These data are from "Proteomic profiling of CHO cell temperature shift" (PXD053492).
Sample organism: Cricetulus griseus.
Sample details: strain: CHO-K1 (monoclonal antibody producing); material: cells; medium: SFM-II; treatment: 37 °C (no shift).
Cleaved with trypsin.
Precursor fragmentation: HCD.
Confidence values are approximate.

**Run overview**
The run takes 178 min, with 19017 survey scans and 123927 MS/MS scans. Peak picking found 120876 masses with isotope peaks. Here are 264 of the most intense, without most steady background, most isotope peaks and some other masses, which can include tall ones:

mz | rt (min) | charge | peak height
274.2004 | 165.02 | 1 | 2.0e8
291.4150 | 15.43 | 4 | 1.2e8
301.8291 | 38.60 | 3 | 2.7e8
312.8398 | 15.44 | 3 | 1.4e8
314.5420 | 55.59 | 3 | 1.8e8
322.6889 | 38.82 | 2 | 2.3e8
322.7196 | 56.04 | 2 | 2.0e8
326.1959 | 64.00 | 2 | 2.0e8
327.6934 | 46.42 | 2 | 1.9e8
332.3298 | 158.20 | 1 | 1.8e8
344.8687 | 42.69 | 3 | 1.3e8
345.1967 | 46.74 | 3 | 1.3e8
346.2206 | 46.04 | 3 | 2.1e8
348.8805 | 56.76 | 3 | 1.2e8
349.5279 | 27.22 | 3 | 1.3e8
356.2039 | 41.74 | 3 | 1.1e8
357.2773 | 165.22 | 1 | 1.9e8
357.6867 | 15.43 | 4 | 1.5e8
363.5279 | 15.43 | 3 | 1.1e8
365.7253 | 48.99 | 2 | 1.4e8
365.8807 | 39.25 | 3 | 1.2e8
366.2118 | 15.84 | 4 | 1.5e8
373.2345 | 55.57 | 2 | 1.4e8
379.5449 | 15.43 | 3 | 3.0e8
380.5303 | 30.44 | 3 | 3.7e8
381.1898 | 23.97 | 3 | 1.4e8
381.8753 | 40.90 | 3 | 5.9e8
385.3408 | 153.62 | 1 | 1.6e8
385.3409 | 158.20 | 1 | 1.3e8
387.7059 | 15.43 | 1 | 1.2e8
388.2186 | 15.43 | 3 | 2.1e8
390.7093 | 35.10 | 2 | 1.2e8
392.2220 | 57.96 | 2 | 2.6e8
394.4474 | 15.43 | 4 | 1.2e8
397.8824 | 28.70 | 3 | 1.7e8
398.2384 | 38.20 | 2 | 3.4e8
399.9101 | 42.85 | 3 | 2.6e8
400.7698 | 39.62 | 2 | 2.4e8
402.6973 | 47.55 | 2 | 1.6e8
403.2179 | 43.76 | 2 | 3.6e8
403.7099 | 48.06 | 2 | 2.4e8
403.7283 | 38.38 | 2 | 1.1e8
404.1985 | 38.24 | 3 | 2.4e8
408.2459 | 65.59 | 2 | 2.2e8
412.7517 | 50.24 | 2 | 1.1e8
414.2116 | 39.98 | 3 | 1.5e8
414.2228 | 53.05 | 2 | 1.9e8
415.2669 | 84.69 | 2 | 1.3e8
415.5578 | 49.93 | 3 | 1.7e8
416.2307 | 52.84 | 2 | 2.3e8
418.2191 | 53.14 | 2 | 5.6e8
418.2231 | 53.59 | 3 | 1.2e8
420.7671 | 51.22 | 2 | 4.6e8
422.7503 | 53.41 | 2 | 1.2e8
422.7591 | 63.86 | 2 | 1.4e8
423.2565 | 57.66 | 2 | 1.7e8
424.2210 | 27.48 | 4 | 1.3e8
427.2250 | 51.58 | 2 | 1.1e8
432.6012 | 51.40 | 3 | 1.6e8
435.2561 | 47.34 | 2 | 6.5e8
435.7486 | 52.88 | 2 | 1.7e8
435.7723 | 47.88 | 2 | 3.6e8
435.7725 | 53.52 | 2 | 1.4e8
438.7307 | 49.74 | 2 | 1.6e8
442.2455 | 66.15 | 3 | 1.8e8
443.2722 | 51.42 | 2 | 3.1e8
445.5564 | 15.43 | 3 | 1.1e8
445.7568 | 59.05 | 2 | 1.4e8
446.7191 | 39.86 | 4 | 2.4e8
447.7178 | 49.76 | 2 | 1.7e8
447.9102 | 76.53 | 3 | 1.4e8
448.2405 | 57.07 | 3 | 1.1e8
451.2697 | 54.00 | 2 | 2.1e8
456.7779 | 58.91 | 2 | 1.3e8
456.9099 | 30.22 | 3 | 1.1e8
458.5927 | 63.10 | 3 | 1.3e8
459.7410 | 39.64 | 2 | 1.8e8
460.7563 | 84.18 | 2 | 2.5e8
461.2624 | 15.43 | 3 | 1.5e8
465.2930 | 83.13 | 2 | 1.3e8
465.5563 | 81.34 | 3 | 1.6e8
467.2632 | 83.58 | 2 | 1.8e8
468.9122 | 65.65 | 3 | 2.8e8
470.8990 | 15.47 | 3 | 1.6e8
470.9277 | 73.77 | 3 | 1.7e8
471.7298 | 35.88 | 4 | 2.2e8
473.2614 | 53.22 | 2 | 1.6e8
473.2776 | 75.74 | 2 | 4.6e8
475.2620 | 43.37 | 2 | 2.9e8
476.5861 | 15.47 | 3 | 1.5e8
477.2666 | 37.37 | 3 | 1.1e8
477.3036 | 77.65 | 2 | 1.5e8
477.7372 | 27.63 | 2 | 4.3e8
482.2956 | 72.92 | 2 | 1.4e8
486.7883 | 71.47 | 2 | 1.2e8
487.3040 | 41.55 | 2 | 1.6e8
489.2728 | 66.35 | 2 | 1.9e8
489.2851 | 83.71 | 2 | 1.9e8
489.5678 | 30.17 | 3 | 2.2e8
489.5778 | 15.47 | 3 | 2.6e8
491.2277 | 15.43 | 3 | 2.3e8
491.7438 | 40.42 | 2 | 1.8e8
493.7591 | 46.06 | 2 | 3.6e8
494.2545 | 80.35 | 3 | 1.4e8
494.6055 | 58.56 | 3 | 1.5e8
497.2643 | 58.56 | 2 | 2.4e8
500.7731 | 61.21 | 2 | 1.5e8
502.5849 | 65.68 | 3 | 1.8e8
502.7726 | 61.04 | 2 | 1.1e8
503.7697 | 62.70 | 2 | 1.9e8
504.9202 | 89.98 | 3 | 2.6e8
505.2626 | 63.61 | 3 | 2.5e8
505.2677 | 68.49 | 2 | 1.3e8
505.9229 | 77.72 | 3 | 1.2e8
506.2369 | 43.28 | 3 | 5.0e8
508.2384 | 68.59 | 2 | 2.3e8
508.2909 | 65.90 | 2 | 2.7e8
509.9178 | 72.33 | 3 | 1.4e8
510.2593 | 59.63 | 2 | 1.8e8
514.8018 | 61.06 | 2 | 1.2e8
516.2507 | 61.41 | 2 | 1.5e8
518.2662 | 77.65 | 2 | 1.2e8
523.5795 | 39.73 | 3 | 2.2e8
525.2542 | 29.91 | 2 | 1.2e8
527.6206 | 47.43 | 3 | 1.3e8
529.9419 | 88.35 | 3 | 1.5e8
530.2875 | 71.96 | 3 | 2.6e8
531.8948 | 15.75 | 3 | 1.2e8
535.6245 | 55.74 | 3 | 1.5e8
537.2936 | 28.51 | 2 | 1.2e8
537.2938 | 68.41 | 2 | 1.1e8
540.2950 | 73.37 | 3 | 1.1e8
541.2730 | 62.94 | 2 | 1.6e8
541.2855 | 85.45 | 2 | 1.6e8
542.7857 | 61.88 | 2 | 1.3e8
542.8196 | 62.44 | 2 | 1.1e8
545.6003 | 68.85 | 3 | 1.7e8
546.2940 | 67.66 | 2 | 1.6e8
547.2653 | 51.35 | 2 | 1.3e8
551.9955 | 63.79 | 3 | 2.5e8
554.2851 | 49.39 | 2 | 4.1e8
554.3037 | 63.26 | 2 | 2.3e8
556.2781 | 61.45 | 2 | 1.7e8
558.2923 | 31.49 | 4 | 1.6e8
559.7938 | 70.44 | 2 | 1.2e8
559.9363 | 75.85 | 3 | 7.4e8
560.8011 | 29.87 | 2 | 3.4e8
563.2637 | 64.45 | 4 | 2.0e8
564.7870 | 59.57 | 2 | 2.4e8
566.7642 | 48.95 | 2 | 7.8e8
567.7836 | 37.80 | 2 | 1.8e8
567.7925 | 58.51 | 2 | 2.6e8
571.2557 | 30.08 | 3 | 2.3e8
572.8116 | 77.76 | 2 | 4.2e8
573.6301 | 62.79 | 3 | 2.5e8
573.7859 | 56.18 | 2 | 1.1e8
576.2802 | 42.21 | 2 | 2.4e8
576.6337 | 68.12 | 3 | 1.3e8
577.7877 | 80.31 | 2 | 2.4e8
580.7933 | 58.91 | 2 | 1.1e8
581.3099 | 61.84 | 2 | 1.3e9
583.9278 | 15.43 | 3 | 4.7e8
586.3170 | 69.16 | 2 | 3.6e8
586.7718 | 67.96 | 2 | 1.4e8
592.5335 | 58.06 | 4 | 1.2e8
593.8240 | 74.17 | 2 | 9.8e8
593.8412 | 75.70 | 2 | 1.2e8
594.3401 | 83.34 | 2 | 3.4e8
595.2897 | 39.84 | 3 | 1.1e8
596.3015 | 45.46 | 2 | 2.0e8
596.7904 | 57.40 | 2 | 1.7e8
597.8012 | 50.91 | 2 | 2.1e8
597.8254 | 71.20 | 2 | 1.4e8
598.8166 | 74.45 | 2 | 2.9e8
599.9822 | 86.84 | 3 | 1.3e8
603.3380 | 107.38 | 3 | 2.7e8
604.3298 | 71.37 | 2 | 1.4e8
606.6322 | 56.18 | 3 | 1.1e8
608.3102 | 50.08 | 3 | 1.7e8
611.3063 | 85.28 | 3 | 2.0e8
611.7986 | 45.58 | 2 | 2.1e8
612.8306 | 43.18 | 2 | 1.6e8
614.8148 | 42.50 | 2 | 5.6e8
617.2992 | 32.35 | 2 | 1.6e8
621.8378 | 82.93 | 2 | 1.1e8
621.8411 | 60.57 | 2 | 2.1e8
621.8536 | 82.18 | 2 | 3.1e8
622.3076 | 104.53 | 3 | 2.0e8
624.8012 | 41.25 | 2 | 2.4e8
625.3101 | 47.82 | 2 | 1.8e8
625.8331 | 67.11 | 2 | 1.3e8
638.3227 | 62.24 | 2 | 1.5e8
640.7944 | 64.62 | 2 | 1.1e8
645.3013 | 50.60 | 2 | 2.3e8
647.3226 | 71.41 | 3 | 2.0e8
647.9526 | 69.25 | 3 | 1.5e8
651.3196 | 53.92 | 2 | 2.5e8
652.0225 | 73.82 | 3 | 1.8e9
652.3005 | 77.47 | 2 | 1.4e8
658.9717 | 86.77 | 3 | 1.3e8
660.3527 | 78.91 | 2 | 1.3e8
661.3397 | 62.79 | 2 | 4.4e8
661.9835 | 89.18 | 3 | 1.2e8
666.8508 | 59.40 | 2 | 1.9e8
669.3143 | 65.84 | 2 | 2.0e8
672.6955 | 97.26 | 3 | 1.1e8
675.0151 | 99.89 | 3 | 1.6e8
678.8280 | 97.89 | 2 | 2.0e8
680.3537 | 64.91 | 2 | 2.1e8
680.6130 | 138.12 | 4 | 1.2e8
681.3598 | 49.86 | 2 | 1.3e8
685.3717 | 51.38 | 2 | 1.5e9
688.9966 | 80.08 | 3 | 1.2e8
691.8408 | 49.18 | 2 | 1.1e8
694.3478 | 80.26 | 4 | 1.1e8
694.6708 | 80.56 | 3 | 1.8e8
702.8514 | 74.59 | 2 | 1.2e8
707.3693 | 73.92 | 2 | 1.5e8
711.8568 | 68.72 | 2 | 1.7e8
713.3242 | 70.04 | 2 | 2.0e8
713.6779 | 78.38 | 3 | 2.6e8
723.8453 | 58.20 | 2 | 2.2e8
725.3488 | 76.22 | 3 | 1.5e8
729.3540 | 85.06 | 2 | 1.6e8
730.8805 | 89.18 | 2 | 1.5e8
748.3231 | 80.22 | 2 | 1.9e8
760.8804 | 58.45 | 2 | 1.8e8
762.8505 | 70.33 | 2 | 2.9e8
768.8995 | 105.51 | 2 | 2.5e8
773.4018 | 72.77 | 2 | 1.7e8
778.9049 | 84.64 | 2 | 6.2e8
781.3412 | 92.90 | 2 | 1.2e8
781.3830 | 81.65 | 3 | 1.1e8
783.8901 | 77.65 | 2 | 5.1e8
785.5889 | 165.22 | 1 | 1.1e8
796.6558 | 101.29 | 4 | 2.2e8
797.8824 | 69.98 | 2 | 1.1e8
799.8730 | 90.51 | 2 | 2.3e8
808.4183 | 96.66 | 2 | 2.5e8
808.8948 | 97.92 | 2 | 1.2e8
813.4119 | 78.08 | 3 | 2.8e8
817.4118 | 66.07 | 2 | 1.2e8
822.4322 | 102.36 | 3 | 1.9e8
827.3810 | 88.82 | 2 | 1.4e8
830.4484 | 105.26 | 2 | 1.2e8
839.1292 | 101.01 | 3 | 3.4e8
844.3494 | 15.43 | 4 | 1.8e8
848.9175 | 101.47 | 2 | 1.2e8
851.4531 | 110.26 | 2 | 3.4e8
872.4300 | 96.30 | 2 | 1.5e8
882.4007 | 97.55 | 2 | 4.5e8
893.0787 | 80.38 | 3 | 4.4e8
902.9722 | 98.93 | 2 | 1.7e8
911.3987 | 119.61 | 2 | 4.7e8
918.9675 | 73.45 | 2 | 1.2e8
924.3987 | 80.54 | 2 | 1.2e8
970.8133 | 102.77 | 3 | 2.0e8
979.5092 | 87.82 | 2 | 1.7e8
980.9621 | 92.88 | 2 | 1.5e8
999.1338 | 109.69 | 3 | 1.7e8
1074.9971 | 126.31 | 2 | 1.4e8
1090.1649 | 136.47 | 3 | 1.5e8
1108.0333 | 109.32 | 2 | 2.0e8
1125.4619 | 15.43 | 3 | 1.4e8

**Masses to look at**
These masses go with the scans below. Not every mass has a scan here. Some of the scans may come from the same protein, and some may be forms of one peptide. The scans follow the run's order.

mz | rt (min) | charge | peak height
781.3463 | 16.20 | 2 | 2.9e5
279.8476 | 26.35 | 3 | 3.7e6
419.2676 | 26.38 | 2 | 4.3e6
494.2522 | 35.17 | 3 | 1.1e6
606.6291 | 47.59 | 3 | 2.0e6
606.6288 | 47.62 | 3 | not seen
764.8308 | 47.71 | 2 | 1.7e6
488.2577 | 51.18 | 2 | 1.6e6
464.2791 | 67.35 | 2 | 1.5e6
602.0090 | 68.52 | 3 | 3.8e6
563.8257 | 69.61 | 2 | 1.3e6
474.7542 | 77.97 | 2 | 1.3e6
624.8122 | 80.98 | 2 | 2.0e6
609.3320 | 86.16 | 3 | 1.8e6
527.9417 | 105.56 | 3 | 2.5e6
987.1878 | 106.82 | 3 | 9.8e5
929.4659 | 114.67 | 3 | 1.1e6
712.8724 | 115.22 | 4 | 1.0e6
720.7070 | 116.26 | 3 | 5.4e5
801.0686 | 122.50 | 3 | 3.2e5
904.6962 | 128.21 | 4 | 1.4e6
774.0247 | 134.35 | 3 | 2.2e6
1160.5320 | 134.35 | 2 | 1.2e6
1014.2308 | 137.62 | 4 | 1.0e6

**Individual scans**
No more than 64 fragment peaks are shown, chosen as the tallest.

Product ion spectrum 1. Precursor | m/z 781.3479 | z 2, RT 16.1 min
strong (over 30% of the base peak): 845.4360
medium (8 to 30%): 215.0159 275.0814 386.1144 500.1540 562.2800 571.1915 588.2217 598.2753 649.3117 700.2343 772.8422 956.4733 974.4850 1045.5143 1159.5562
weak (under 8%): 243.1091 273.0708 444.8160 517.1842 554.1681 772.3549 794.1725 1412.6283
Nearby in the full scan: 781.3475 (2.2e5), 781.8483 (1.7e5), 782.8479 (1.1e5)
Ions assigned: 562.2800 = y5 | 649.3117 = y6 +S | 845.4360 = y8 +PV | 974.4850 = y9 +E | 1045.5143 = y10 +A | 1159.5562 = y11 +N | 275.0814 = b2 +C[+57.0215]N | 517.1842 = b4 +QN | 588.2217 = b5 +A | 956.4733 = y9-18 | 386.1144 = b3-17 | 500.1540 = b4-17 | 571.1915 = b5-17 | 700.2343 = b6-17 | 772.3549 = precursor-18^2+ | 772.8422 = precursor-17^2+ | 243.1091 = internal NQ
Ranking:
1. C[+57.0215]NQNAEPVSGQETK (confidence 99%)

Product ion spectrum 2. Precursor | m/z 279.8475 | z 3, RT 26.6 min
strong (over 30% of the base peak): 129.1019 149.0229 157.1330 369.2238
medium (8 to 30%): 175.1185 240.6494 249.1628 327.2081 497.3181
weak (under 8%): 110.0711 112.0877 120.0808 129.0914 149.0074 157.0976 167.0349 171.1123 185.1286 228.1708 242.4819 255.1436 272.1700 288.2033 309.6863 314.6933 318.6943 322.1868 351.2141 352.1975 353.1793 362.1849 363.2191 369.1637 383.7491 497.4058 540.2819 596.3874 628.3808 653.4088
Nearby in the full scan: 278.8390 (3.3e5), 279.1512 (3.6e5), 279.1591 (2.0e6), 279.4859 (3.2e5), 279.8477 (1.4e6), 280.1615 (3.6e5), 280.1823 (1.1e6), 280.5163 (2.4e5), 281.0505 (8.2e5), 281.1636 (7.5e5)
Ions assigned: 175.1185 = y1 +R | 272.1700 = y2 +P | 369.2238 = y3 +P | 497.3181 = y4 +K | 249.1628 = y4^2+ | 596.3874 = y5 +V | 653.4088 = y6 +G | 327.2081 = y6^2+ | 383.7491 = y7^2+ +I | 185.1286 = b2 +AI | 255.1436 = y2-17 | 351.2141 = y3-18 | 352.1975 = y3-17 | 240.6494 = y4-17^2+ | 318.6943 = y6-17^2+ | 157.1330 = a2 | 129.1019 = internal GV-28 | 157.0976 = internal GV | 171.1123 = internal IG | 228.1708 = internal VK | 112.0877 = imm. R-17
Ranking:
1. AIGVKPPR (confidence 99%)

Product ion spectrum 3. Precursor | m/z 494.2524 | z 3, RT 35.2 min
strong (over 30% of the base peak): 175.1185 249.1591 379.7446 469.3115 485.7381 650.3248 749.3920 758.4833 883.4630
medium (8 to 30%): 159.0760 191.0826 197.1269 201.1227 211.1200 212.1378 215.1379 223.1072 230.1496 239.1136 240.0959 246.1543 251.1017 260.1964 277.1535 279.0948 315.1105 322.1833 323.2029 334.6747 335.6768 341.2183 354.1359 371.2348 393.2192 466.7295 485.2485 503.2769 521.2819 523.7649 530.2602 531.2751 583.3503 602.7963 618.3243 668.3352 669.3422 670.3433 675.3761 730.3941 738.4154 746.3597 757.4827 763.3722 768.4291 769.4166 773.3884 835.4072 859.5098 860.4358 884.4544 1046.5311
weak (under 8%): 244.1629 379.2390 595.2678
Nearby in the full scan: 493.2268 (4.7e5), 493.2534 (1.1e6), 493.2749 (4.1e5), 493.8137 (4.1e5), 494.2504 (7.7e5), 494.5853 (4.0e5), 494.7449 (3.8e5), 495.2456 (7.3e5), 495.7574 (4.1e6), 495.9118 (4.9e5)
Ions assigned: 469.3115 = y4 | 583.3503 = y5 +N | 768.4291 = y7 +GQ | 883.4630 = y8 +D | 1046.5311 = y9 +Y | 523.7649 = y9^2+ | 602.7963 = y11^2+ +SA | 277.1535 = b2 +YL | 249.1591 = a2
Ranking:
1. YLSAYDGQNPPKK (confidence 99%)

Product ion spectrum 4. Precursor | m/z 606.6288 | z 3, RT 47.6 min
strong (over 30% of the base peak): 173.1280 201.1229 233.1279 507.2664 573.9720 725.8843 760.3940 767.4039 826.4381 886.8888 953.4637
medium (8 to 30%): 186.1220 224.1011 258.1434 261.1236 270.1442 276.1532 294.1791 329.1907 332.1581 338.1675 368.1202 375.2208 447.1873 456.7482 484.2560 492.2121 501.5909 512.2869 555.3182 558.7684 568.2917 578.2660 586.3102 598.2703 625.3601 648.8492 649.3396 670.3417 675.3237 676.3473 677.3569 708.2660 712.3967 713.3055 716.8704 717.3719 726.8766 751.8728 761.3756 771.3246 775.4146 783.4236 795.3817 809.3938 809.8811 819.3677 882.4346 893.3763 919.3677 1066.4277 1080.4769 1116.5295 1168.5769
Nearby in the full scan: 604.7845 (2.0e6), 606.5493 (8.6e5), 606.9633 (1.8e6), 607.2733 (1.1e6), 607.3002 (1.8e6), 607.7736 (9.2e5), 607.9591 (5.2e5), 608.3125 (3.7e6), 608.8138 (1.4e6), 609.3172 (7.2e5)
Ions assigned: 276.1532 = y2 +EK | 375.2208 = y3 +V | 512.2869 = y4 +H | 625.3601 = y5 +L | 712.3967 = y6 +S | 826.4381 = y7 +N | 1168.5769 = y10 +ENV | 648.8492 = y11^2+ +K | 677.3569 = y12^2+ +G | 725.8843 = y13^2+ +P | 484.2560 = y13^3+ | 809.3938 = y14^2+ +S[+79.9663] | 201.1229 = b2 +SL | 368.1202 = b3 +S[+79.9663] | 893.3763 = b8 | 447.1873 = b8^2+ | 258.1434 = y2-18 | 716.8704 = y13-18^2+ | 717.3719 = y13-17^2+ | 760.3940 = y14-98^2+ | 270.1442 = b3-98 | 173.1280 = a2 | 573.9720 = precursor-98^3+ | 186.1220 = internal GK
Ranking:
1. SLS[+79.9663]PGKENVNSLHVEK (confidence 99%)

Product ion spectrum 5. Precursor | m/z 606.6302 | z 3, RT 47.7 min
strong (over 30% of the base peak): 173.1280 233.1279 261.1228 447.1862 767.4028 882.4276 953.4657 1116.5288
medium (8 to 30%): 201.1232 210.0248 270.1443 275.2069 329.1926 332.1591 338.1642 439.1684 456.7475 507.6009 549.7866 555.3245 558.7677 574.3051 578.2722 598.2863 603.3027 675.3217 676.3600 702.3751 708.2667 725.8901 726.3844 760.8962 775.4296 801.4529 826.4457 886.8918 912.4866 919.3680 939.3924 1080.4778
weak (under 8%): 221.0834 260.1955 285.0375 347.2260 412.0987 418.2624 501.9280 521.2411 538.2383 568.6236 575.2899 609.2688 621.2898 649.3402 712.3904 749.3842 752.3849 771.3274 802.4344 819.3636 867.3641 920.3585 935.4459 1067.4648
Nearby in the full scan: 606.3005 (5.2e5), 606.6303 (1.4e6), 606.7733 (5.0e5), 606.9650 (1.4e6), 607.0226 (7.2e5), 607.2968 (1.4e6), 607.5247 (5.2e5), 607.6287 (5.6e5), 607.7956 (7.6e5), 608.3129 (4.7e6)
Ions assigned: 712.3904 = y6 | 826.4457 = y7 +N | 725.8901 = y13^2+ | 201.1232 = b2 +SL | 447.1862 = b8^2+ | 270.1443 = b3-98 | 173.1280 = a2
Ranking:
1. SLS[+79.9663]PGKENVNSLHVEK (confidence 35%)

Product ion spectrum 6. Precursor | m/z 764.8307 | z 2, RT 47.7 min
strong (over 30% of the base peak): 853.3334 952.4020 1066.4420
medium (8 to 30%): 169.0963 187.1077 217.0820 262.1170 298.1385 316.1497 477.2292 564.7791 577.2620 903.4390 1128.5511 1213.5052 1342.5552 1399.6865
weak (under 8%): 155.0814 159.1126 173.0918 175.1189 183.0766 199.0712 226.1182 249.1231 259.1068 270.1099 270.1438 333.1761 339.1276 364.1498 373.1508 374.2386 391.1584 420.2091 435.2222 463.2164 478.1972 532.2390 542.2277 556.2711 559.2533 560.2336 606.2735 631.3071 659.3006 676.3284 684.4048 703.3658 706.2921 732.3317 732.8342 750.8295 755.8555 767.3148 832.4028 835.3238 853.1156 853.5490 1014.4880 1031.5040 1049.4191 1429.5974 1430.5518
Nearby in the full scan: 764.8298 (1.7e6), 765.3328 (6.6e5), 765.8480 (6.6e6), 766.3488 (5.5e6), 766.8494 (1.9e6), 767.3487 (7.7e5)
Ions assigned: 333.1761 = y3 +GEK | 420.2091 = y4 +S | 477.2292 = y5 +G | 606.2735 = y6 +E | 853.3334 = y8 +SC[+57.0215] | 952.4020 = y9 +V | 1066.4420 = y10 +N | 1213.5052 = y11 +F | 1342.5552 = y12 +E | 1429.5974 = y13 +S | 187.1077 = b2 +VS | 316.1497 = b3 +E | 463.2164 = b4 +F | 577.2620 = b5 +N | 676.3284 = b6 +V | 835.3238 = y8-18 | 1049.4191 = y10-17 | 706.2921 = y13-18^2+ | 169.0963 = b2-18 | 298.1385 = b3-18 | 559.2533 = b5-18 | 560.2336 = b5-17 | 659.3006 = b6-17 | 159.1126 = a2 | 435.2222 = a4 | 199.0712 = internal SE-18 | 217.0820 = internal SE | 262.1170 = internal FN | 364.1498 = internal SEF | 373.1508 = internal EFN-18 | 391.1584 = internal EFN
Ranking:
1. VSEFNVSC[+57.0215]EGSGEK (confidence 99%)

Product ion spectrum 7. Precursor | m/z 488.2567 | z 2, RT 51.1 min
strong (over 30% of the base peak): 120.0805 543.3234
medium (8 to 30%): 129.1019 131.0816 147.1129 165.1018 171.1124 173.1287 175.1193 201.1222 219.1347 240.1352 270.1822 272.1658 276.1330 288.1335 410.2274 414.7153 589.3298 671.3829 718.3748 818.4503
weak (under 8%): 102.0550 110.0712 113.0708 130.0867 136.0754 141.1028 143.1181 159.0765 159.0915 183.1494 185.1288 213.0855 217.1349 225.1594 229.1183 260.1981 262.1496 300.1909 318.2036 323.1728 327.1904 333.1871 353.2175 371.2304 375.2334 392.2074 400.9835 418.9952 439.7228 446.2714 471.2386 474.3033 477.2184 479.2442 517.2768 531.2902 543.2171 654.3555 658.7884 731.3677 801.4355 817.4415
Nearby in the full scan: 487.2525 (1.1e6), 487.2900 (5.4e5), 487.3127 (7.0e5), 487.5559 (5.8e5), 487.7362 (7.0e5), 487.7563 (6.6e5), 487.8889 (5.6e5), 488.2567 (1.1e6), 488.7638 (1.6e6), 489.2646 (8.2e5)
Ions assigned: 175.1193 = y1 +R | 262.1496 = y2 +S | 375.2334 = y3 +I | 474.3033 = y4 +V | 589.3298 = y5 +D | 718.3748 = y6 +E | 817.4415 = y7 +V | 159.0765 = b2 +GT | 240.1352 = b3-18 | 131.0816 = a2 | 102.0550 = imm. E
Ranking:
1. GTVEDVISR (confidence 99%)

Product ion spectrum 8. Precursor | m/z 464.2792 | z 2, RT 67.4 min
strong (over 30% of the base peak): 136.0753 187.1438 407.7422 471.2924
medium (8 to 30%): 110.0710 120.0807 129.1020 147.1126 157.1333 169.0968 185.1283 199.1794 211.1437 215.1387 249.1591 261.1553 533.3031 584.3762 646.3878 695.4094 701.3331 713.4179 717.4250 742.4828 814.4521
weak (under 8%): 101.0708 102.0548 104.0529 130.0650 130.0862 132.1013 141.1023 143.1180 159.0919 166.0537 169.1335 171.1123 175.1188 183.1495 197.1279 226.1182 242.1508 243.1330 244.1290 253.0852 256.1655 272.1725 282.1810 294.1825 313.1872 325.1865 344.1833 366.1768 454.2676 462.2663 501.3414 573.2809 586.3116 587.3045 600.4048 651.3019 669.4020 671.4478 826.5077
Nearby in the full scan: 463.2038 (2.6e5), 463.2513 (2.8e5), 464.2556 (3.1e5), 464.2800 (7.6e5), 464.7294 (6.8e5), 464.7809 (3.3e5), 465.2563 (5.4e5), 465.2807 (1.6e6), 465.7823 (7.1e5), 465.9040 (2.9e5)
Ions assigned: 147.1126 = y1 +K | 261.1553 = y2 +N | 471.2924 = y4 +PL | 584.3762 = y5 +L | 713.4179 = y6 +E | 826.5077 = y7 +L | 215.1387 = b2 +TL | 344.1833 = b3 +E | 129.1020 = y1-18 | 130.0862 = y1-17 | 244.1290 = y2-17 | 454.2676 = y4-17 | 695.4094 = y6-18 | 197.1279 = b2-18 | 187.1438 = a2 | 325.1865 = internal PLN | 102.0548 = imm. E
Ranking:
1. TLELPLNK (confidence 99%)

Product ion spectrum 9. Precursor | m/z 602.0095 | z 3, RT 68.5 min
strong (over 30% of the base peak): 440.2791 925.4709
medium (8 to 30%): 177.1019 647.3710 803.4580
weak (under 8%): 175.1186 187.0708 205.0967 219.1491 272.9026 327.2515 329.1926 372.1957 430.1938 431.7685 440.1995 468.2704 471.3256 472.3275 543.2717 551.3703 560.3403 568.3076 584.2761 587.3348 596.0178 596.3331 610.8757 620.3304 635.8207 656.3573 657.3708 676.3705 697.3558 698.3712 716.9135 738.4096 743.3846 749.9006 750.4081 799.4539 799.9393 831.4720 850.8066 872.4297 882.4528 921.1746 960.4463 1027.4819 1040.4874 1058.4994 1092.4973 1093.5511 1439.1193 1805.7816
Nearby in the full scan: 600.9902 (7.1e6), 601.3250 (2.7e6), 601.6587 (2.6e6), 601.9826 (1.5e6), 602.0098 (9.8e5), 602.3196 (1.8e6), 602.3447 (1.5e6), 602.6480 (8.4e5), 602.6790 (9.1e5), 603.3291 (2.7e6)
Ions assigned: 175.1186 = y1 +R | 329.1926 = y3 +PG | 440.2791 = y8^2+ | 610.8757 = y11^2+ +IID | 716.9135 = y13^2+ +PD | 372.1957 = b3 +TNR | 584.2761 = b5 +PD | 697.3558 = b6 +I | 925.4709 = b8 +ID | 1093.5511 = b10 +PA | 738.4096 = b13^2+ +ILR | 468.2704 = y4-17 | 431.7685 = y8-17^2+ | 596.3331 = precursor-17^3+
Ranking:
1. TNRPDIIDPAILRPGR (confidence 75%)
2. TNRPDLLDPALLRPGR (confidence 10%)
3. TNRPDILDPALLRPGR (confidence 5%)

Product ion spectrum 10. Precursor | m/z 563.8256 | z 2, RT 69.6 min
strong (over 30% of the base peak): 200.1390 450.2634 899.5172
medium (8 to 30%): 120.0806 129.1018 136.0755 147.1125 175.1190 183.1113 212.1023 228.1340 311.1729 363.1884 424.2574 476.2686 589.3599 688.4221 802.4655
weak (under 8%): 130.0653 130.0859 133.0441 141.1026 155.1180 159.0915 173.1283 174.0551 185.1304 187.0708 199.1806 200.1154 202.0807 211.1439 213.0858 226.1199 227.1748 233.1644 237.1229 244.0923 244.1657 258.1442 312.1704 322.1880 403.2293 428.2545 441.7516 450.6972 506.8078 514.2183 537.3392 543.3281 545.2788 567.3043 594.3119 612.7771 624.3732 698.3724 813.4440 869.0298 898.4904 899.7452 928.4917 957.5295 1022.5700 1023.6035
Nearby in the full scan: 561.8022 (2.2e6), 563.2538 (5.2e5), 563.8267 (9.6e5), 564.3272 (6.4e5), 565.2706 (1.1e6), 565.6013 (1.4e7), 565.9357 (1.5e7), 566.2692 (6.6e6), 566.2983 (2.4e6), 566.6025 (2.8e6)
Ions assigned: 147.1125 = y1 +K | 363.1884 = y3 +SE | 476.2686 = y4 +I | 589.3599 = y5 +I | 688.4221 = y6 +V | 802.4655 = y7 +N | 899.5172 = y8 +P | 450.2634 = y8^2+ | 506.8078 = y9^2+ +L | 228.1340 = b2 +NL | 129.1018 = y1-18 | 130.0859 = y1-17 | 258.1442 = y2-18 | 441.7516 = y8-17^2+ | 200.1390 = a2 | 199.1806 = internal II-28 | 211.1439 = internal LP | 212.1023 = internal PN | 227.1748 = internal II | 311.1729 = internal PNV | 424.2574 = internal LPNV | 537.3392 = internal PNVII | 624.3732 = internal PNVIIS
Ranking:
1. NLPNVIISEK (confidence 99%)

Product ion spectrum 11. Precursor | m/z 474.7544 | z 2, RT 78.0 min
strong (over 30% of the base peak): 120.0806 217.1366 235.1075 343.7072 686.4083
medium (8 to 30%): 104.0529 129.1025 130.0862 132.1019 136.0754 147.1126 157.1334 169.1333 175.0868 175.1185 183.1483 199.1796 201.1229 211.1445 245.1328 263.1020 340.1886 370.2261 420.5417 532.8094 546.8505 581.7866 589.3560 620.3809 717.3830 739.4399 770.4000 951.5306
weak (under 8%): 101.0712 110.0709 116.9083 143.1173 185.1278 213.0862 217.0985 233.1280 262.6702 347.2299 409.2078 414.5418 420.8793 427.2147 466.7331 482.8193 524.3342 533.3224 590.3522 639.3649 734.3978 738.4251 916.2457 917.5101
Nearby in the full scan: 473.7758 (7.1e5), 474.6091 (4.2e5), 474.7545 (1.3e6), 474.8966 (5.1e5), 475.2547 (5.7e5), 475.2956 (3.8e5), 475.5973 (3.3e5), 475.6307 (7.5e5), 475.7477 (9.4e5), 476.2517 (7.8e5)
Ions assigned: 147.1126 = y1 +K | 347.2299 = y3 +SI | 589.3560 = y5 +IE | 686.4083 = y6 +P | 343.7072 = y6^2+ | 263.1020 = b2 +DF | 129.1025 = y1-18 | 130.0862 = y1-17 | 235.1075 = a2 | 340.1886 = internal PIE | 120.0806 = imm. F
Ranking:
1. DFPIESIK (confidence 90%)

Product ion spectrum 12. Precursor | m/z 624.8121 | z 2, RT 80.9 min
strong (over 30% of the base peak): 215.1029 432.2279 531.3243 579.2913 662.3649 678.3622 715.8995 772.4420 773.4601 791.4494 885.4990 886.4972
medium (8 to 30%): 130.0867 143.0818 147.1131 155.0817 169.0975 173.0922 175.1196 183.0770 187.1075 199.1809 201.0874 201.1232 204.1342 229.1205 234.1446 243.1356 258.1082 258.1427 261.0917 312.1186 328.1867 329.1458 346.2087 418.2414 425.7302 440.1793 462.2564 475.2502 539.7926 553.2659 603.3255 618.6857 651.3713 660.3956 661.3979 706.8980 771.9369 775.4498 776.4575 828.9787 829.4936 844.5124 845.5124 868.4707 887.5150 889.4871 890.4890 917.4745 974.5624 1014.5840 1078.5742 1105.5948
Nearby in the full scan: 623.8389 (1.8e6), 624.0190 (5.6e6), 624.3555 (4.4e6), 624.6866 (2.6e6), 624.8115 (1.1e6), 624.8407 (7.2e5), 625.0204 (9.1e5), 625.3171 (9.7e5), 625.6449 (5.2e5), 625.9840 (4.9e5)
Ions assigned: 147.1131 = y1 +K | 204.1342 = y2 +G | 432.2279 = y4 +PM | 579.2913 = y5 +F | 678.3622 = y6 +V | 791.4494 = y7 +L | 201.0874 = b2 +EA | 130.0867 = y1-17 | 187.1075 = y2-17 | 183.0770 = b2-18 | 312.1186 = b3-18 | 440.1793 = b4-18 | 553.2659 = b5-18 | 173.0922 = a2 | 329.1458 = internal AEQ
Ranking:
1. EAEQLVFPMGK (confidence 90%)
Probably mixed in: VDIIETSVKPSILEAQK (3+, m/z 624.02): 215.1029 = b2 | 328.1867 = b3 | 346.2087 = y3 | 475.2502 = y4 | 885.4990 = y8

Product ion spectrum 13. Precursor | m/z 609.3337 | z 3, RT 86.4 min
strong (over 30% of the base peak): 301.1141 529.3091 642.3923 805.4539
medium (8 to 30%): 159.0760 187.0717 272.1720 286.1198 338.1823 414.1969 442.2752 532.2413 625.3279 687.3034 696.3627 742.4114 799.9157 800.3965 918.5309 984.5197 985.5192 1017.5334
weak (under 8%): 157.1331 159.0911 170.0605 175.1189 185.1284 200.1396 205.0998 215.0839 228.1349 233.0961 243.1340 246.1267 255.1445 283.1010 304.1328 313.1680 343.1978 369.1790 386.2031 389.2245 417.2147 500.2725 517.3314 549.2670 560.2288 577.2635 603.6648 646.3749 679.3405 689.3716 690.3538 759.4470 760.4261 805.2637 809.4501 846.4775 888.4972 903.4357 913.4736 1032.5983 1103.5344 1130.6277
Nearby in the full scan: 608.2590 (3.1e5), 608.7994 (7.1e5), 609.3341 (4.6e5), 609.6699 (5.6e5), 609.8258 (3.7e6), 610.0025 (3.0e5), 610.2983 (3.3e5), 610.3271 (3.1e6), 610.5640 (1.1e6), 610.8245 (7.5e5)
Ions assigned: 517.3314 = y4 | 646.3749 = y5 +E | 759.4470 = y6 +L | 888.4972 = y7 +E | 1017.5334 = y8 +E | 1130.6277 = y9 +L | 742.4114 = y13^2+ | 799.9157 = y14^2+ +D | 343.1978 = b3 +KVD | 625.3279 = b6 +PNA | 313.1680 = b6^2+ | 696.3627 = b7 +A | 809.4501 = b8 +L | 500.2725 = y8-18^2+ | 679.3405 = b7-17 | 603.6648 = precursor-17^3+
Ranking:
1. KVDPNAALEELEKIEK (confidence 99%)
Probably mixed in: DANLYISGLPR (2+, m/z 609.83): 175.1189 = y1 | 187.0717 = b2 | 272.1720 = y2 | 301.1141 = b3 | 414.1969 = b4 | 442.2752 = y4 | 529.3091 = y5 | 577.2635 = b5 | 642.3923 = y6 | 805.4539 = y7

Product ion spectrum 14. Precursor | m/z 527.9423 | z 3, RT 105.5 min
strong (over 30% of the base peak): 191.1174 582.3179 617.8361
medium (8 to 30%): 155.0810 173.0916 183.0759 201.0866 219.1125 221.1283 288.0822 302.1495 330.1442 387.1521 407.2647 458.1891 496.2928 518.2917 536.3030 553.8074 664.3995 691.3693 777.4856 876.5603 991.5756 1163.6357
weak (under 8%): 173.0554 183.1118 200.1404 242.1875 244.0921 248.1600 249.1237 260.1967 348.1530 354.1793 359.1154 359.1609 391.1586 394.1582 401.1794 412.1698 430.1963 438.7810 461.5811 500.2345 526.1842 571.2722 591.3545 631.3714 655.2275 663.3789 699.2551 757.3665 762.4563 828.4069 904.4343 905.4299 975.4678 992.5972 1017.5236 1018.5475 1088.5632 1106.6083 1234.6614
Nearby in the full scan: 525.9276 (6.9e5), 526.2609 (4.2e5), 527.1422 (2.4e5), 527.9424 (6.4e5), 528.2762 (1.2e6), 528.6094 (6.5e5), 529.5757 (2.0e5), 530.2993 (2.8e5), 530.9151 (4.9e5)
Ions assigned: 260.1967 = y2 +LK | 407.2647 = y3 +F | 536.3030 = y4 +E | 664.3995 = y5 +K | 777.4856 = y6 +I | 876.5603 = y7 +V | 438.7810 = y7^2+ | 991.5756 = y8 +D | 496.2928 = y8^2+ | 1106.6083 = y9 +D | 553.8074 = y9^2+ | 1163.6357 = y10 +G | 582.3179 = y10^2+ | 1234.6614 = y11 +A | 617.8361 = y11^2+ | 691.3693 = y12^2+ +F | 201.0866 = b2 +EA | 348.1530 = b3 +F | 242.1875 = y2-18 | 518.2917 = y4-18 | 183.0759 = b2-18 | 330.1442 = b3-18 | 401.1794 = b4-18 | 173.0916 = a2 | 173.0554 = internal GD | 191.1174 = internal AF-28 | 219.1125 = internal AF | 244.0921 = internal AGD | 288.0822 = internal GDD | 387.1521 = internal GDDV | 391.1586 = internal FAGD
Ranking:
1. EAFAGDDVIKEFLK (confidence 99%)

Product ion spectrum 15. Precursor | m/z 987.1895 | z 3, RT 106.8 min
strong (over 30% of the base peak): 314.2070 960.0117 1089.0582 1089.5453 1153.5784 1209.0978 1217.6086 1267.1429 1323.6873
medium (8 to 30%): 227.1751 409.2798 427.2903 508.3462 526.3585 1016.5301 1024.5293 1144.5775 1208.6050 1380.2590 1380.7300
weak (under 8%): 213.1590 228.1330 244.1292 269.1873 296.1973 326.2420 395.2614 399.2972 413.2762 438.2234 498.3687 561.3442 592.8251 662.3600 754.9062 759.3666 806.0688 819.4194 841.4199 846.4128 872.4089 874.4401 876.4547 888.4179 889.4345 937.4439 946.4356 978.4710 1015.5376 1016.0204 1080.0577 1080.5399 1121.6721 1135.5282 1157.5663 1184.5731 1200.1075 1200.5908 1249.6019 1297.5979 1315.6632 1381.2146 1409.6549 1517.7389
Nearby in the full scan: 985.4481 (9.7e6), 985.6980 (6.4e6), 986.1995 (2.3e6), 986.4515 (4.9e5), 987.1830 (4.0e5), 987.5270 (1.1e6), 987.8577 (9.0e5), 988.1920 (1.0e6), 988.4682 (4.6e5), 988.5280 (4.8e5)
Ions assigned: 1121.6721 = y9 | 561.3442 = y9^2+ | 754.9062 = y12^2+ +EEE | 819.4194 = y13^2+ +E | 960.0117 = y16^2+ +PAL | 1024.5293 = y17^2+ +E | 1089.0582 = y18^2+ +E | 1153.5784 = y19^2+ +E | 1217.6086 = y20^2+ +Q | 1267.1429 = y21^2+ +V | 1323.6873 = y22^2+ +L | 314.2070 = b3 +TVL | 427.2903 = b4 +L | 526.3585 = b5 +V | 1015.5376 = y17-18^2+ | 1016.0204 = y17-17^2+ | 1080.0577 = y18-18^2+ | 1080.5399 = y18-17^2+ | 1144.5775 = y19-18^2+ | 1208.6050 = y20-18^2+ | 1209.0978 = y20-17^2+ | 296.1973 = b3-18 | 409.2798 = b4-18 | 508.3462 = b5-18 | 399.2972 = a4 | 213.1590 = internal VL | 227.1751 = internal LL | 228.1330 = internal VQ | 326.2420 = internal VLL
Ranking:
1. TVLLVQEEEPALEEEEPLLLQRPER (confidence 90%)

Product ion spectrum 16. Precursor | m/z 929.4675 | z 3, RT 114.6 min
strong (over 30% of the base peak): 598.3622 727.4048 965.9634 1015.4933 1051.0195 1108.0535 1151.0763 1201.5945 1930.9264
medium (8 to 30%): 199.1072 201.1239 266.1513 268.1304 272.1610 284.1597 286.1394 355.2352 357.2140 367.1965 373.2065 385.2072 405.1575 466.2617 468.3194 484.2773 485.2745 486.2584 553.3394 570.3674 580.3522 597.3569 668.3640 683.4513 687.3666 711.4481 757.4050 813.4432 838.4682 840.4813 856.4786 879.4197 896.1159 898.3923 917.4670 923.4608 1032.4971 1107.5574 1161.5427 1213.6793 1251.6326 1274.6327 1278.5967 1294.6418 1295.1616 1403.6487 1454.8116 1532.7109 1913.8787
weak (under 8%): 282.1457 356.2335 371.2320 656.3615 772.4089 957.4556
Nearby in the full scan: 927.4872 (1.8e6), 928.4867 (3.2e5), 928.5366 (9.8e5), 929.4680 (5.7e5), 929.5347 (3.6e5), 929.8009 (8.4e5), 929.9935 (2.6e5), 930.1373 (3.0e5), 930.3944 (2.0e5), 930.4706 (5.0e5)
Ions assigned: 917.4670 = y7 | 1032.4971 = y8 +D | 1161.5427 = y9 +E | 1274.6327 = y10 +L | 1403.6487 = y11 +E | 1532.7109 = y12 +E | 1930.9264 = y16 | 965.9634 = y16^2+ | 1015.4933 = y17^2+ +V | 1051.0195 = y18^2+ +A | 1107.5574 = y19^2+ +L | 1151.0763 = y20^2+ +S | 1201.5945 = y21^2+ +T | 1294.6418 = y23^2+ +SV | 199.1072 = b2 +TP | 286.1394 = b3 +S | 385.2072 = b4 +V | 486.2584 = b5 +T | 757.4050 = b8 +SLA | 856.4786 = b9 +V | 1913.8787 = y16-17 | 957.4556 = y16-17^2+ | 268.1304 = b3-18 | 367.1965 = b4-18 | 668.3640 = b7-18 | 838.4682 = b9-18 | 357.2140 = a4 | 923.4608 = precursor-18^3+ | 201.1239 = internal VT | 266.1513 = internal PSV-18 | 272.1610 = internal SLA | 284.1597 = internal PSV | 373.2065 = internal TSLA | 1108.0535 = y19^2+ iso1
Ranking:
1. TPSVTSLAVPTTVEELEDEVEREQK (confidence 99%)
Probably mixed in: C[+57.0215]PFGALSIVNLPSNLEK (2+, m/z 929.99): 405.1575 = b3 | 687.3666 = y6 | 1213.6793 = y11 | 1454.8116 = y14

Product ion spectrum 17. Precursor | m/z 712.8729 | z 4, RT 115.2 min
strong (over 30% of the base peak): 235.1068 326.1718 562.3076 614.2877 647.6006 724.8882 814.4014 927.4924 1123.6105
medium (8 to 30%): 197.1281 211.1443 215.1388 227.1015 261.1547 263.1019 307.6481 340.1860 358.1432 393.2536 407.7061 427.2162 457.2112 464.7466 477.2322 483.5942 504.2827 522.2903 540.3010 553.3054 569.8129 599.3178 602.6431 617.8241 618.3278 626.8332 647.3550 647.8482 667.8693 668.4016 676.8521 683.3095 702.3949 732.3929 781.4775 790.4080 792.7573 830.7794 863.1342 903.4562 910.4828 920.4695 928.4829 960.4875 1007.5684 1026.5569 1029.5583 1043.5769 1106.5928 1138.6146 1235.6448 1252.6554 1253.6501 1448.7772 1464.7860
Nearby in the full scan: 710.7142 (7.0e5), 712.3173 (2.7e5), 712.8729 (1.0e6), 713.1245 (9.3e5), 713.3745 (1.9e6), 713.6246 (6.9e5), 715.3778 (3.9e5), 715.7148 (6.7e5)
Ions assigned: 261.1547 = y2 +NK | 477.2322 = y4 +SE | 614.2877 = y5 +H | 307.6481 = y5^2+ | 814.4014 = y7 +TV | 407.7061 = y7^2+ | 927.4924 = y8 +L | 1026.5569 = y9 +V | 1123.6105 = y10 +P | 562.3076 = y10^2+ | 1252.6554 = y11 +E | 626.8332 = y11^2+ | 1448.7772 = y13 +PV | 724.8882 = y13^2+ | 483.5942 = y13^3+ | 790.4080 = y14^2+ +M | 903.4562 = y16^2+ +PE | 602.6431 = y16^3+ | 792.7573 = y21^3+ | 647.3550 = y23^4+ +PI | 263.1019 = b2 +DF | 1043.5769 = b9 | 522.2903 = b9^2+ | 1106.5928 = y10-17 | 553.3054 = y10-18^2+ | 1235.6448 = y11-17 | 617.8241 = y11-18^2+ | 618.3278 = y11-17^2+ | 235.1068 = a2 | 197.1281 = internal PV | 211.1443 = internal PI | 215.1388 = internal LT | 227.1015 = internal PE | 326.1718 = internal PVE | 340.1860 = internal PIE | 358.1432 = internal PEM | 427.2162 = internal PIES | 457.2112 = internal EMPV | 540.3010 = internal PIESI | 668.4016 = internal PIESIK | 683.3095 = internal PEMPVE | 647.6006 = y23^4+ iso1 | 647.8482 = y23^4+ iso2 | 1253.6501 = y11 iso1
Ranking:
1. DFPIESIKLPEMPVEPVLTVHSENK (confidence 99%)

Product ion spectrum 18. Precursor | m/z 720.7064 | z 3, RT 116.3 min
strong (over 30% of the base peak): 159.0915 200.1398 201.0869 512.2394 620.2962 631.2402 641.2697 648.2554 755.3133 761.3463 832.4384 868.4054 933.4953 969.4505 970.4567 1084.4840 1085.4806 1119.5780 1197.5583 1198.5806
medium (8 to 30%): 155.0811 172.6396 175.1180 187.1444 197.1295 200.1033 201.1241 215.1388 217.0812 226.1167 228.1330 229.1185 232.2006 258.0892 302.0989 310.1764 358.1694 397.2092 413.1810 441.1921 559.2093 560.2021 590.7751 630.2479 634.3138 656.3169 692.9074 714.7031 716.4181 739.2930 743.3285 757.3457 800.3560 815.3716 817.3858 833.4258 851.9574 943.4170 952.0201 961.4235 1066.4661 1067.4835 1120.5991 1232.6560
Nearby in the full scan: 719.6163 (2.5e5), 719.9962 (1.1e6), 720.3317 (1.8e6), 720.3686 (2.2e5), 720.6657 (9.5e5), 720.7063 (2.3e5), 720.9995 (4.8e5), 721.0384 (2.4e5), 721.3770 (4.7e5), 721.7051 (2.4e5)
Ions assigned: 175.1180 = y1 +R | 620.2962 = y5 | 933.4953 = y8 +TLV | 1119.5780 = y9 +W | 1232.6560 = y10 +L | 851.9574 = y14^2+ | 952.0201 = y16^2+ +TV | 258.0892 = b2 +C[+57.0215]P | 800.3560 = b7 | 656.3169 = b11-17^2+ | 714.7031 = precursor-18^3+ | 159.0915 = imm. W
Ranking:
1. C[+57.0215]PTVNLDKLWTLVSEQTR (confidence 99%)

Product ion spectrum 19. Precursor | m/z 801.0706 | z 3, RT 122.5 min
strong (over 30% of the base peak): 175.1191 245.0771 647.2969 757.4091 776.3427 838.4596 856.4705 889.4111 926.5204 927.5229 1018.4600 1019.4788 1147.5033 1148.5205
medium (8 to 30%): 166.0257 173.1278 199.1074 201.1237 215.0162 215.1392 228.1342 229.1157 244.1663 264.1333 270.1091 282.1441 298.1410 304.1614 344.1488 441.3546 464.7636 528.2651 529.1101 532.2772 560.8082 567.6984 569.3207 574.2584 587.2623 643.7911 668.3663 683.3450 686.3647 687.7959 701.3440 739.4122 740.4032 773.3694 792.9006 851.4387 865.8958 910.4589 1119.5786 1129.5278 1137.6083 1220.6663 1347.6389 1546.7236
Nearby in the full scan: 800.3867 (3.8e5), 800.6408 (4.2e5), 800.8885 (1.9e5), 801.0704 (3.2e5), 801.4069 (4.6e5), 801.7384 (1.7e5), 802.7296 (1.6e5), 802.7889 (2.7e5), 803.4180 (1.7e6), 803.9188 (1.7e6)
Compared with scan 16, the neutral mass is about 385.19 Da lighter. Recurring here: that scan's b2, b8 and b9. Moved by the same mass: that scan's y7 to 532.2772 (y4 here), y8 to 647.2969 (y5 here), y9 to 776.3427 (y6 here), y11 to 1018.4600 (y8 here), y12 to 1147.5033 (y9 here).
Ions assigned: 175.1191 = y1 +R | 304.1614 = y2 +E | 532.2772 = y4 +EV | 647.2969 = y5 +D | 776.3427 = y6 +E | 889.4111 = y7 +L | 1018.4600 = y8 +E | 1147.5033 = y9 +E | 574.2584 = y9^2+ | 1347.6389 = y11 +TV | 773.3694 = y13^2+ +PT | 199.1074 = b2 +TP | 686.3647 = b7 | 757.4091 = b8 +A | 856.4705 = b9 +V | 668.3663 = b7-18 | 739.4122 = b8-18 | 838.4596 = b9-18 | 1137.6083 = b12-18 | 173.1278 = internal VT-28 | 201.1237 = internal VT | 229.1157 = internal VE | 245.0771 = internal ED | 528.2651 = internal PTTVE
Ranking:
1. TPSVTSLAVPTTVEELEDEVER (confidence 99%)

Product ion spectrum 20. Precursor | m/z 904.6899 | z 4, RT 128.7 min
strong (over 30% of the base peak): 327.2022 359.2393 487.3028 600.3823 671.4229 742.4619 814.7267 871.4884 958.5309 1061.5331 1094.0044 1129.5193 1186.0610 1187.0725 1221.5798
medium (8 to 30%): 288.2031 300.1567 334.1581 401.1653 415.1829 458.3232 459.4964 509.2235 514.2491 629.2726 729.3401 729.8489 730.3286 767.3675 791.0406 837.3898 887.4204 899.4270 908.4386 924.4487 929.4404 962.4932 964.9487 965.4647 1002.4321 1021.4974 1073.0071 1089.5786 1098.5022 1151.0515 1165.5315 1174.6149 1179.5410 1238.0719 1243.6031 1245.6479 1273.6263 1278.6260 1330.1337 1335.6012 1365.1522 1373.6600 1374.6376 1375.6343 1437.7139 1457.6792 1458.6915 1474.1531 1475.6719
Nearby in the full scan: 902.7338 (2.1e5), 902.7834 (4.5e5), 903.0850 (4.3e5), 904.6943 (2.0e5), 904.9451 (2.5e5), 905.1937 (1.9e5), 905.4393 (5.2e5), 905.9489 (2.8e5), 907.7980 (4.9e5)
Ions assigned: 288.2031 = y2 +IR | 359.2393 = y3 +A | 487.3028 = y4 +Q | 600.3823 = y5 +L | 671.4229 = y6 +A | 742.4619 = y7 +A | 871.4884 = y8 +E | 958.5309 = y9 +S | 1061.5331 = y10 +C | 1174.6149 = y11 +L | 1245.6479 = y12 +A | 1437.7139 = y28^2+ | 300.1567 = b3 +LAD | 415.1829 = b4 +D | 514.2491 = b5 +V | 629.2726 = b6 +D | 1094.0044 = b21^2+ | 767.3675 = b22^3+ +L | 1186.0610 = b23^2+ +A | 791.0406 = b23^3+ | 1221.5798 = b24^2+ +A | 814.7267 = b24^3+ | 401.1653 = internal ADDV
Ranking:
1. LADDVDLEQVANETHGHVGADLAALCSEAALQAIR (confidence 99%)

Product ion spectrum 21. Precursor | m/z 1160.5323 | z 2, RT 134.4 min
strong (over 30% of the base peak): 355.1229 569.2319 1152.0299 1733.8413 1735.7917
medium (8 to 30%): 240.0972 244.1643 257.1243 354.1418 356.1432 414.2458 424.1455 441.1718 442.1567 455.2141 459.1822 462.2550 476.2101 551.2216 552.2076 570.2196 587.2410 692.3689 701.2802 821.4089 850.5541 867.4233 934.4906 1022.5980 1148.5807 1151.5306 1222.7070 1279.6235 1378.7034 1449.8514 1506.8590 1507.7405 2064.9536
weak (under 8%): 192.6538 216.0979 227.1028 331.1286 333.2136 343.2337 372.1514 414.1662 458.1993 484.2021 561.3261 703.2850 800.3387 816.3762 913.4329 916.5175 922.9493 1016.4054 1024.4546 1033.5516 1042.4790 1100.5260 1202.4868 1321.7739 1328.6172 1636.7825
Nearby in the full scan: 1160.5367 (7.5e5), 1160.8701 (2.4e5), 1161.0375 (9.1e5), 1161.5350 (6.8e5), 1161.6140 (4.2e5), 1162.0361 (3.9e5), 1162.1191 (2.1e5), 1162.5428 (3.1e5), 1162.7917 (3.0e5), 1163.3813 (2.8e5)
Ions assigned: 333.2136 = y3 +SVK | 462.2550 = y4 +E | 561.3261 = y5 +V | 692.3689 = y6 +M | 821.4089 = y7 +E | 934.4906 = y8 +L | 1033.5516 = y9 +V | 1148.5807 = y10 +D | 1279.6235 = y11 +M | 1378.7034 = y12 +V | 1507.7405 = y13 +E | 1636.7825 = y14 +E | 1733.8413 = y15 +P | 867.4233 = y15^2+ | 257.1243 = b2 +QQ | 372.1514 = b3 +D | 459.1822 = b4 +S | 587.2410 = b5 +Q | 922.9493 = y16-17^2+ | 240.0972 = b2-17 | 354.1418 = b3-18 | 355.1229 = b3-17 | 441.1718 = b4-18 | 442.1567 = b4-17 | 569.2319 = b5-18 | 570.2196 = b5-17 | 1151.5306 = precursor-18^2+ | 1152.0299 = precursor-17^2+ | 216.0979 = internal SQ | 227.1028 = internal PE | 356.1432 = internal PEE | 455.2141 = internal PEEV | 484.2021 = internal QPEE | 701.2802 = internal PEEVMD
Ranking:
1. QQDSQPEEVMDVLEMVESVK (confidence 99%)

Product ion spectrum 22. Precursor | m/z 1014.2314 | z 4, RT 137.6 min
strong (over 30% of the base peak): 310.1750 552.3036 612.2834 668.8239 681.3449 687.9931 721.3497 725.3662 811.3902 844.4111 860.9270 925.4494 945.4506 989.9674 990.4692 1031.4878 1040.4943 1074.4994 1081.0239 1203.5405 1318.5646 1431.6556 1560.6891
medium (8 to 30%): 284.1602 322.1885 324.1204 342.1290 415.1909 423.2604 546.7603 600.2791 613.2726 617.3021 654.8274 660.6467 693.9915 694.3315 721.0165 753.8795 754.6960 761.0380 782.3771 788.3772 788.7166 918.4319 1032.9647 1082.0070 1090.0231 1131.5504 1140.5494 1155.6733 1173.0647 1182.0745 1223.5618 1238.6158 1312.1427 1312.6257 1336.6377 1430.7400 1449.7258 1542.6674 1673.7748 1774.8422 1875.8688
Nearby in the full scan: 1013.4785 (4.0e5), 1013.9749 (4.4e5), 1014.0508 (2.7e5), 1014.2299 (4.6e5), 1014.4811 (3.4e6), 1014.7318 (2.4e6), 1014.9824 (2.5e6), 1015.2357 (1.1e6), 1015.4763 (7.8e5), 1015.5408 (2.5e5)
Ions assigned: 310.1750 = y2 +YK | 423.2604 = y3 +I | 552.3036 = y4 +E | 681.3449 = y5 +E | 844.4111 = y6 +Y | 945.4506 = y7 +T | 1074.4994 = y8 +E | 1203.5405 = y9 +E | 1318.5646 = y10 +D | 1431.6556 = y11 +I | 1560.6891 = y12 +E | 1673.7748 = y13 +I | 1774.8422 = y14 +T | 1875.8688 = y15 +T | 322.1885 = b3 +LHA | 600.2791 = b5 +YD | 546.7603 = b9^2+ | 1223.5618 = b10 +M | 612.2834 = b10^2+ | 1336.6377 = b11 +I | 668.8239 = b11^2+ | 1449.7258 = b12 +L | 725.3662 = b12^2+ | 753.8795 = b13^2+ +G | 811.3902 = b14^2+ +D | 860.9270 = b15^2+ +V | 925.4494 = b16^2+ +E | 617.3021 = b16^3+ | 989.9674 = b17^2+ +E | 1040.4943 = b18^2+ +T | 693.9915 = b18^3+ | 1090.0231 = b19^2+ +V | 1140.5494 = b20^2+ +T | 1312.1427 = b23^2+ +TIE | 1542.6674 = y12-18 | 1031.4878 = b18-18^2+ | 1081.0239 = b19-18^2+ | 1131.5504 = b20-18^2+ | 1182.0745 = b21-18^2+ | 1238.6158 = b22-18^2+ | 694.3315 = b18^3+ iso1 | 990.4692 = b17^2+ iso1
Ranking:
1. LHAYDQHLNMILGDVEETVTTIEIDEETYEEIYK (confidence 99%)

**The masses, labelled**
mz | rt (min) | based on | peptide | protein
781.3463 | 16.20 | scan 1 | C[+57.0215]NQNAEPVSGQETK | U3 small nucleolar RNA-associated protein 14-like A (G3H3X5)
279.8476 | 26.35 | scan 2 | AIGVKPPR | Vcp
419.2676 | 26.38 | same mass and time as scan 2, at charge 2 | AIGVKPPR | Vcp
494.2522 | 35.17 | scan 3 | YLSAYDGQNPPKK | NF-kappa-B-repressing factor (A0A8C2LD81)
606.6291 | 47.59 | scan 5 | SLS[+79.9663]PGKENVNSLHVEK (only a guess) | Pnn, if the peptide is right
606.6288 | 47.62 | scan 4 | SLS[+79.9663]PGKENVNSLHVEK | Pnn
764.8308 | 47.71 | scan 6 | VSEFNVSC[+57.0215]EGSGEK | U3 small nucleolar RNA-associated protein 14-like A (G3H3X5)
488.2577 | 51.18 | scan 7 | GTVEDVISR | NF-kappa-B-repressing factor (A0A8C2LD81)
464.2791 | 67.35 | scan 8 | TLELPLNK | U3 small nucleolar RNA-associated protein 14-like A (G3H3X5)
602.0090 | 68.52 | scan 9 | TNRPDIIDPAILRPGR (I or L uncertain) | Vcp
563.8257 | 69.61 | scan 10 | NLPNVIISEK | U3 small nucleolar RNA-associated protein 14-like A (G3H3X5)
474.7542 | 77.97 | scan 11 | DFPIESIK | Pnn
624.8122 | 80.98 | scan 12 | EAEQLVFPMGK | U3 small nucleolar RNA-associated protein 14-like A (G3H3X5)
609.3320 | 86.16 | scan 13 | KVDPNAALEELEKIEK | U3 small nucleolar RNA-associated protein 14-like A (G3H3X5)
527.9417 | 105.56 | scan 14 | EAFAGDDVIKEFLK | U3 small nucleolar RNA-associated protein 14-like A (G3H3X5)
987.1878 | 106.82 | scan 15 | TVLLVQEEEPALEEEEPLLLQRPER | U3 small nucleolar RNA-associated protein 14-like A (G3H3X5)
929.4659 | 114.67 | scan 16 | TPSVTSLAVPTTVEELEDEVEREQK | U3 small nucleolar RNA-associated protein 14-like A (G3H3X5)
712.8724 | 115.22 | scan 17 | DFPIESIKLPEMPVEPVLTVHSENK | Pnn
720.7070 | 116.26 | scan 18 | C[+57.0215]PTVNLDKLWTLVSEQTR | Rpl27a
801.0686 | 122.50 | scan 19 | TPSVTSLAVPTTVEELEDEVER | U3 small nucleolar RNA-associated protein 14-like A (G3H3X5)
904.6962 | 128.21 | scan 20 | LADDVDLEQVANETHGHVGADLAALCSEAALQAIR | Vcp
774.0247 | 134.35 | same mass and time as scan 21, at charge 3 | QQDSQPEEVMDVLEMVESVK | Pnn
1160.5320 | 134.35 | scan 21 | QQDSQPEEVMDVLEMVESVK | Pnn
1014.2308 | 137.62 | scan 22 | LHAYDQHLNMILGDVEETVTTIEIDEETYEEIYK | Lsm3

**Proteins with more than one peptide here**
- Scans 1, 6, 8, 10, 12, 13, 14, 15, 16 and 19: 10 peptides of U3 small nucleolar RNA-associated protein 14-like A (I79_004966, G3H3X5). These scans cover residues 73-86, 117-124, 155-165, 275-290, 436-449, 484-508, 566-590, 595-608 and 661-670 of its 768 residues.
- Scans 2, 9 and 20: 3 peptides of Transitional endoplasmic reticulum ATPase (Vcp, A0A8C2N386). These scans cover residues 232-239, 390-424 and 623-638 of its 806 residues.
- Scans 3 and 7: 2 peptides of NF-kappa-B-repressing factor (A0A8C2LD81). These scans cover residues 129-141 and 621-629 of its 786 residues.
- Scans 4, 11, 17 and 21: 4 peptides of Pinin (Pnn, A0A8C2M8W9). These scans cover residues 378-397, 441-456 and 538-562 of its 726 residues. Scan 5 may belong here too.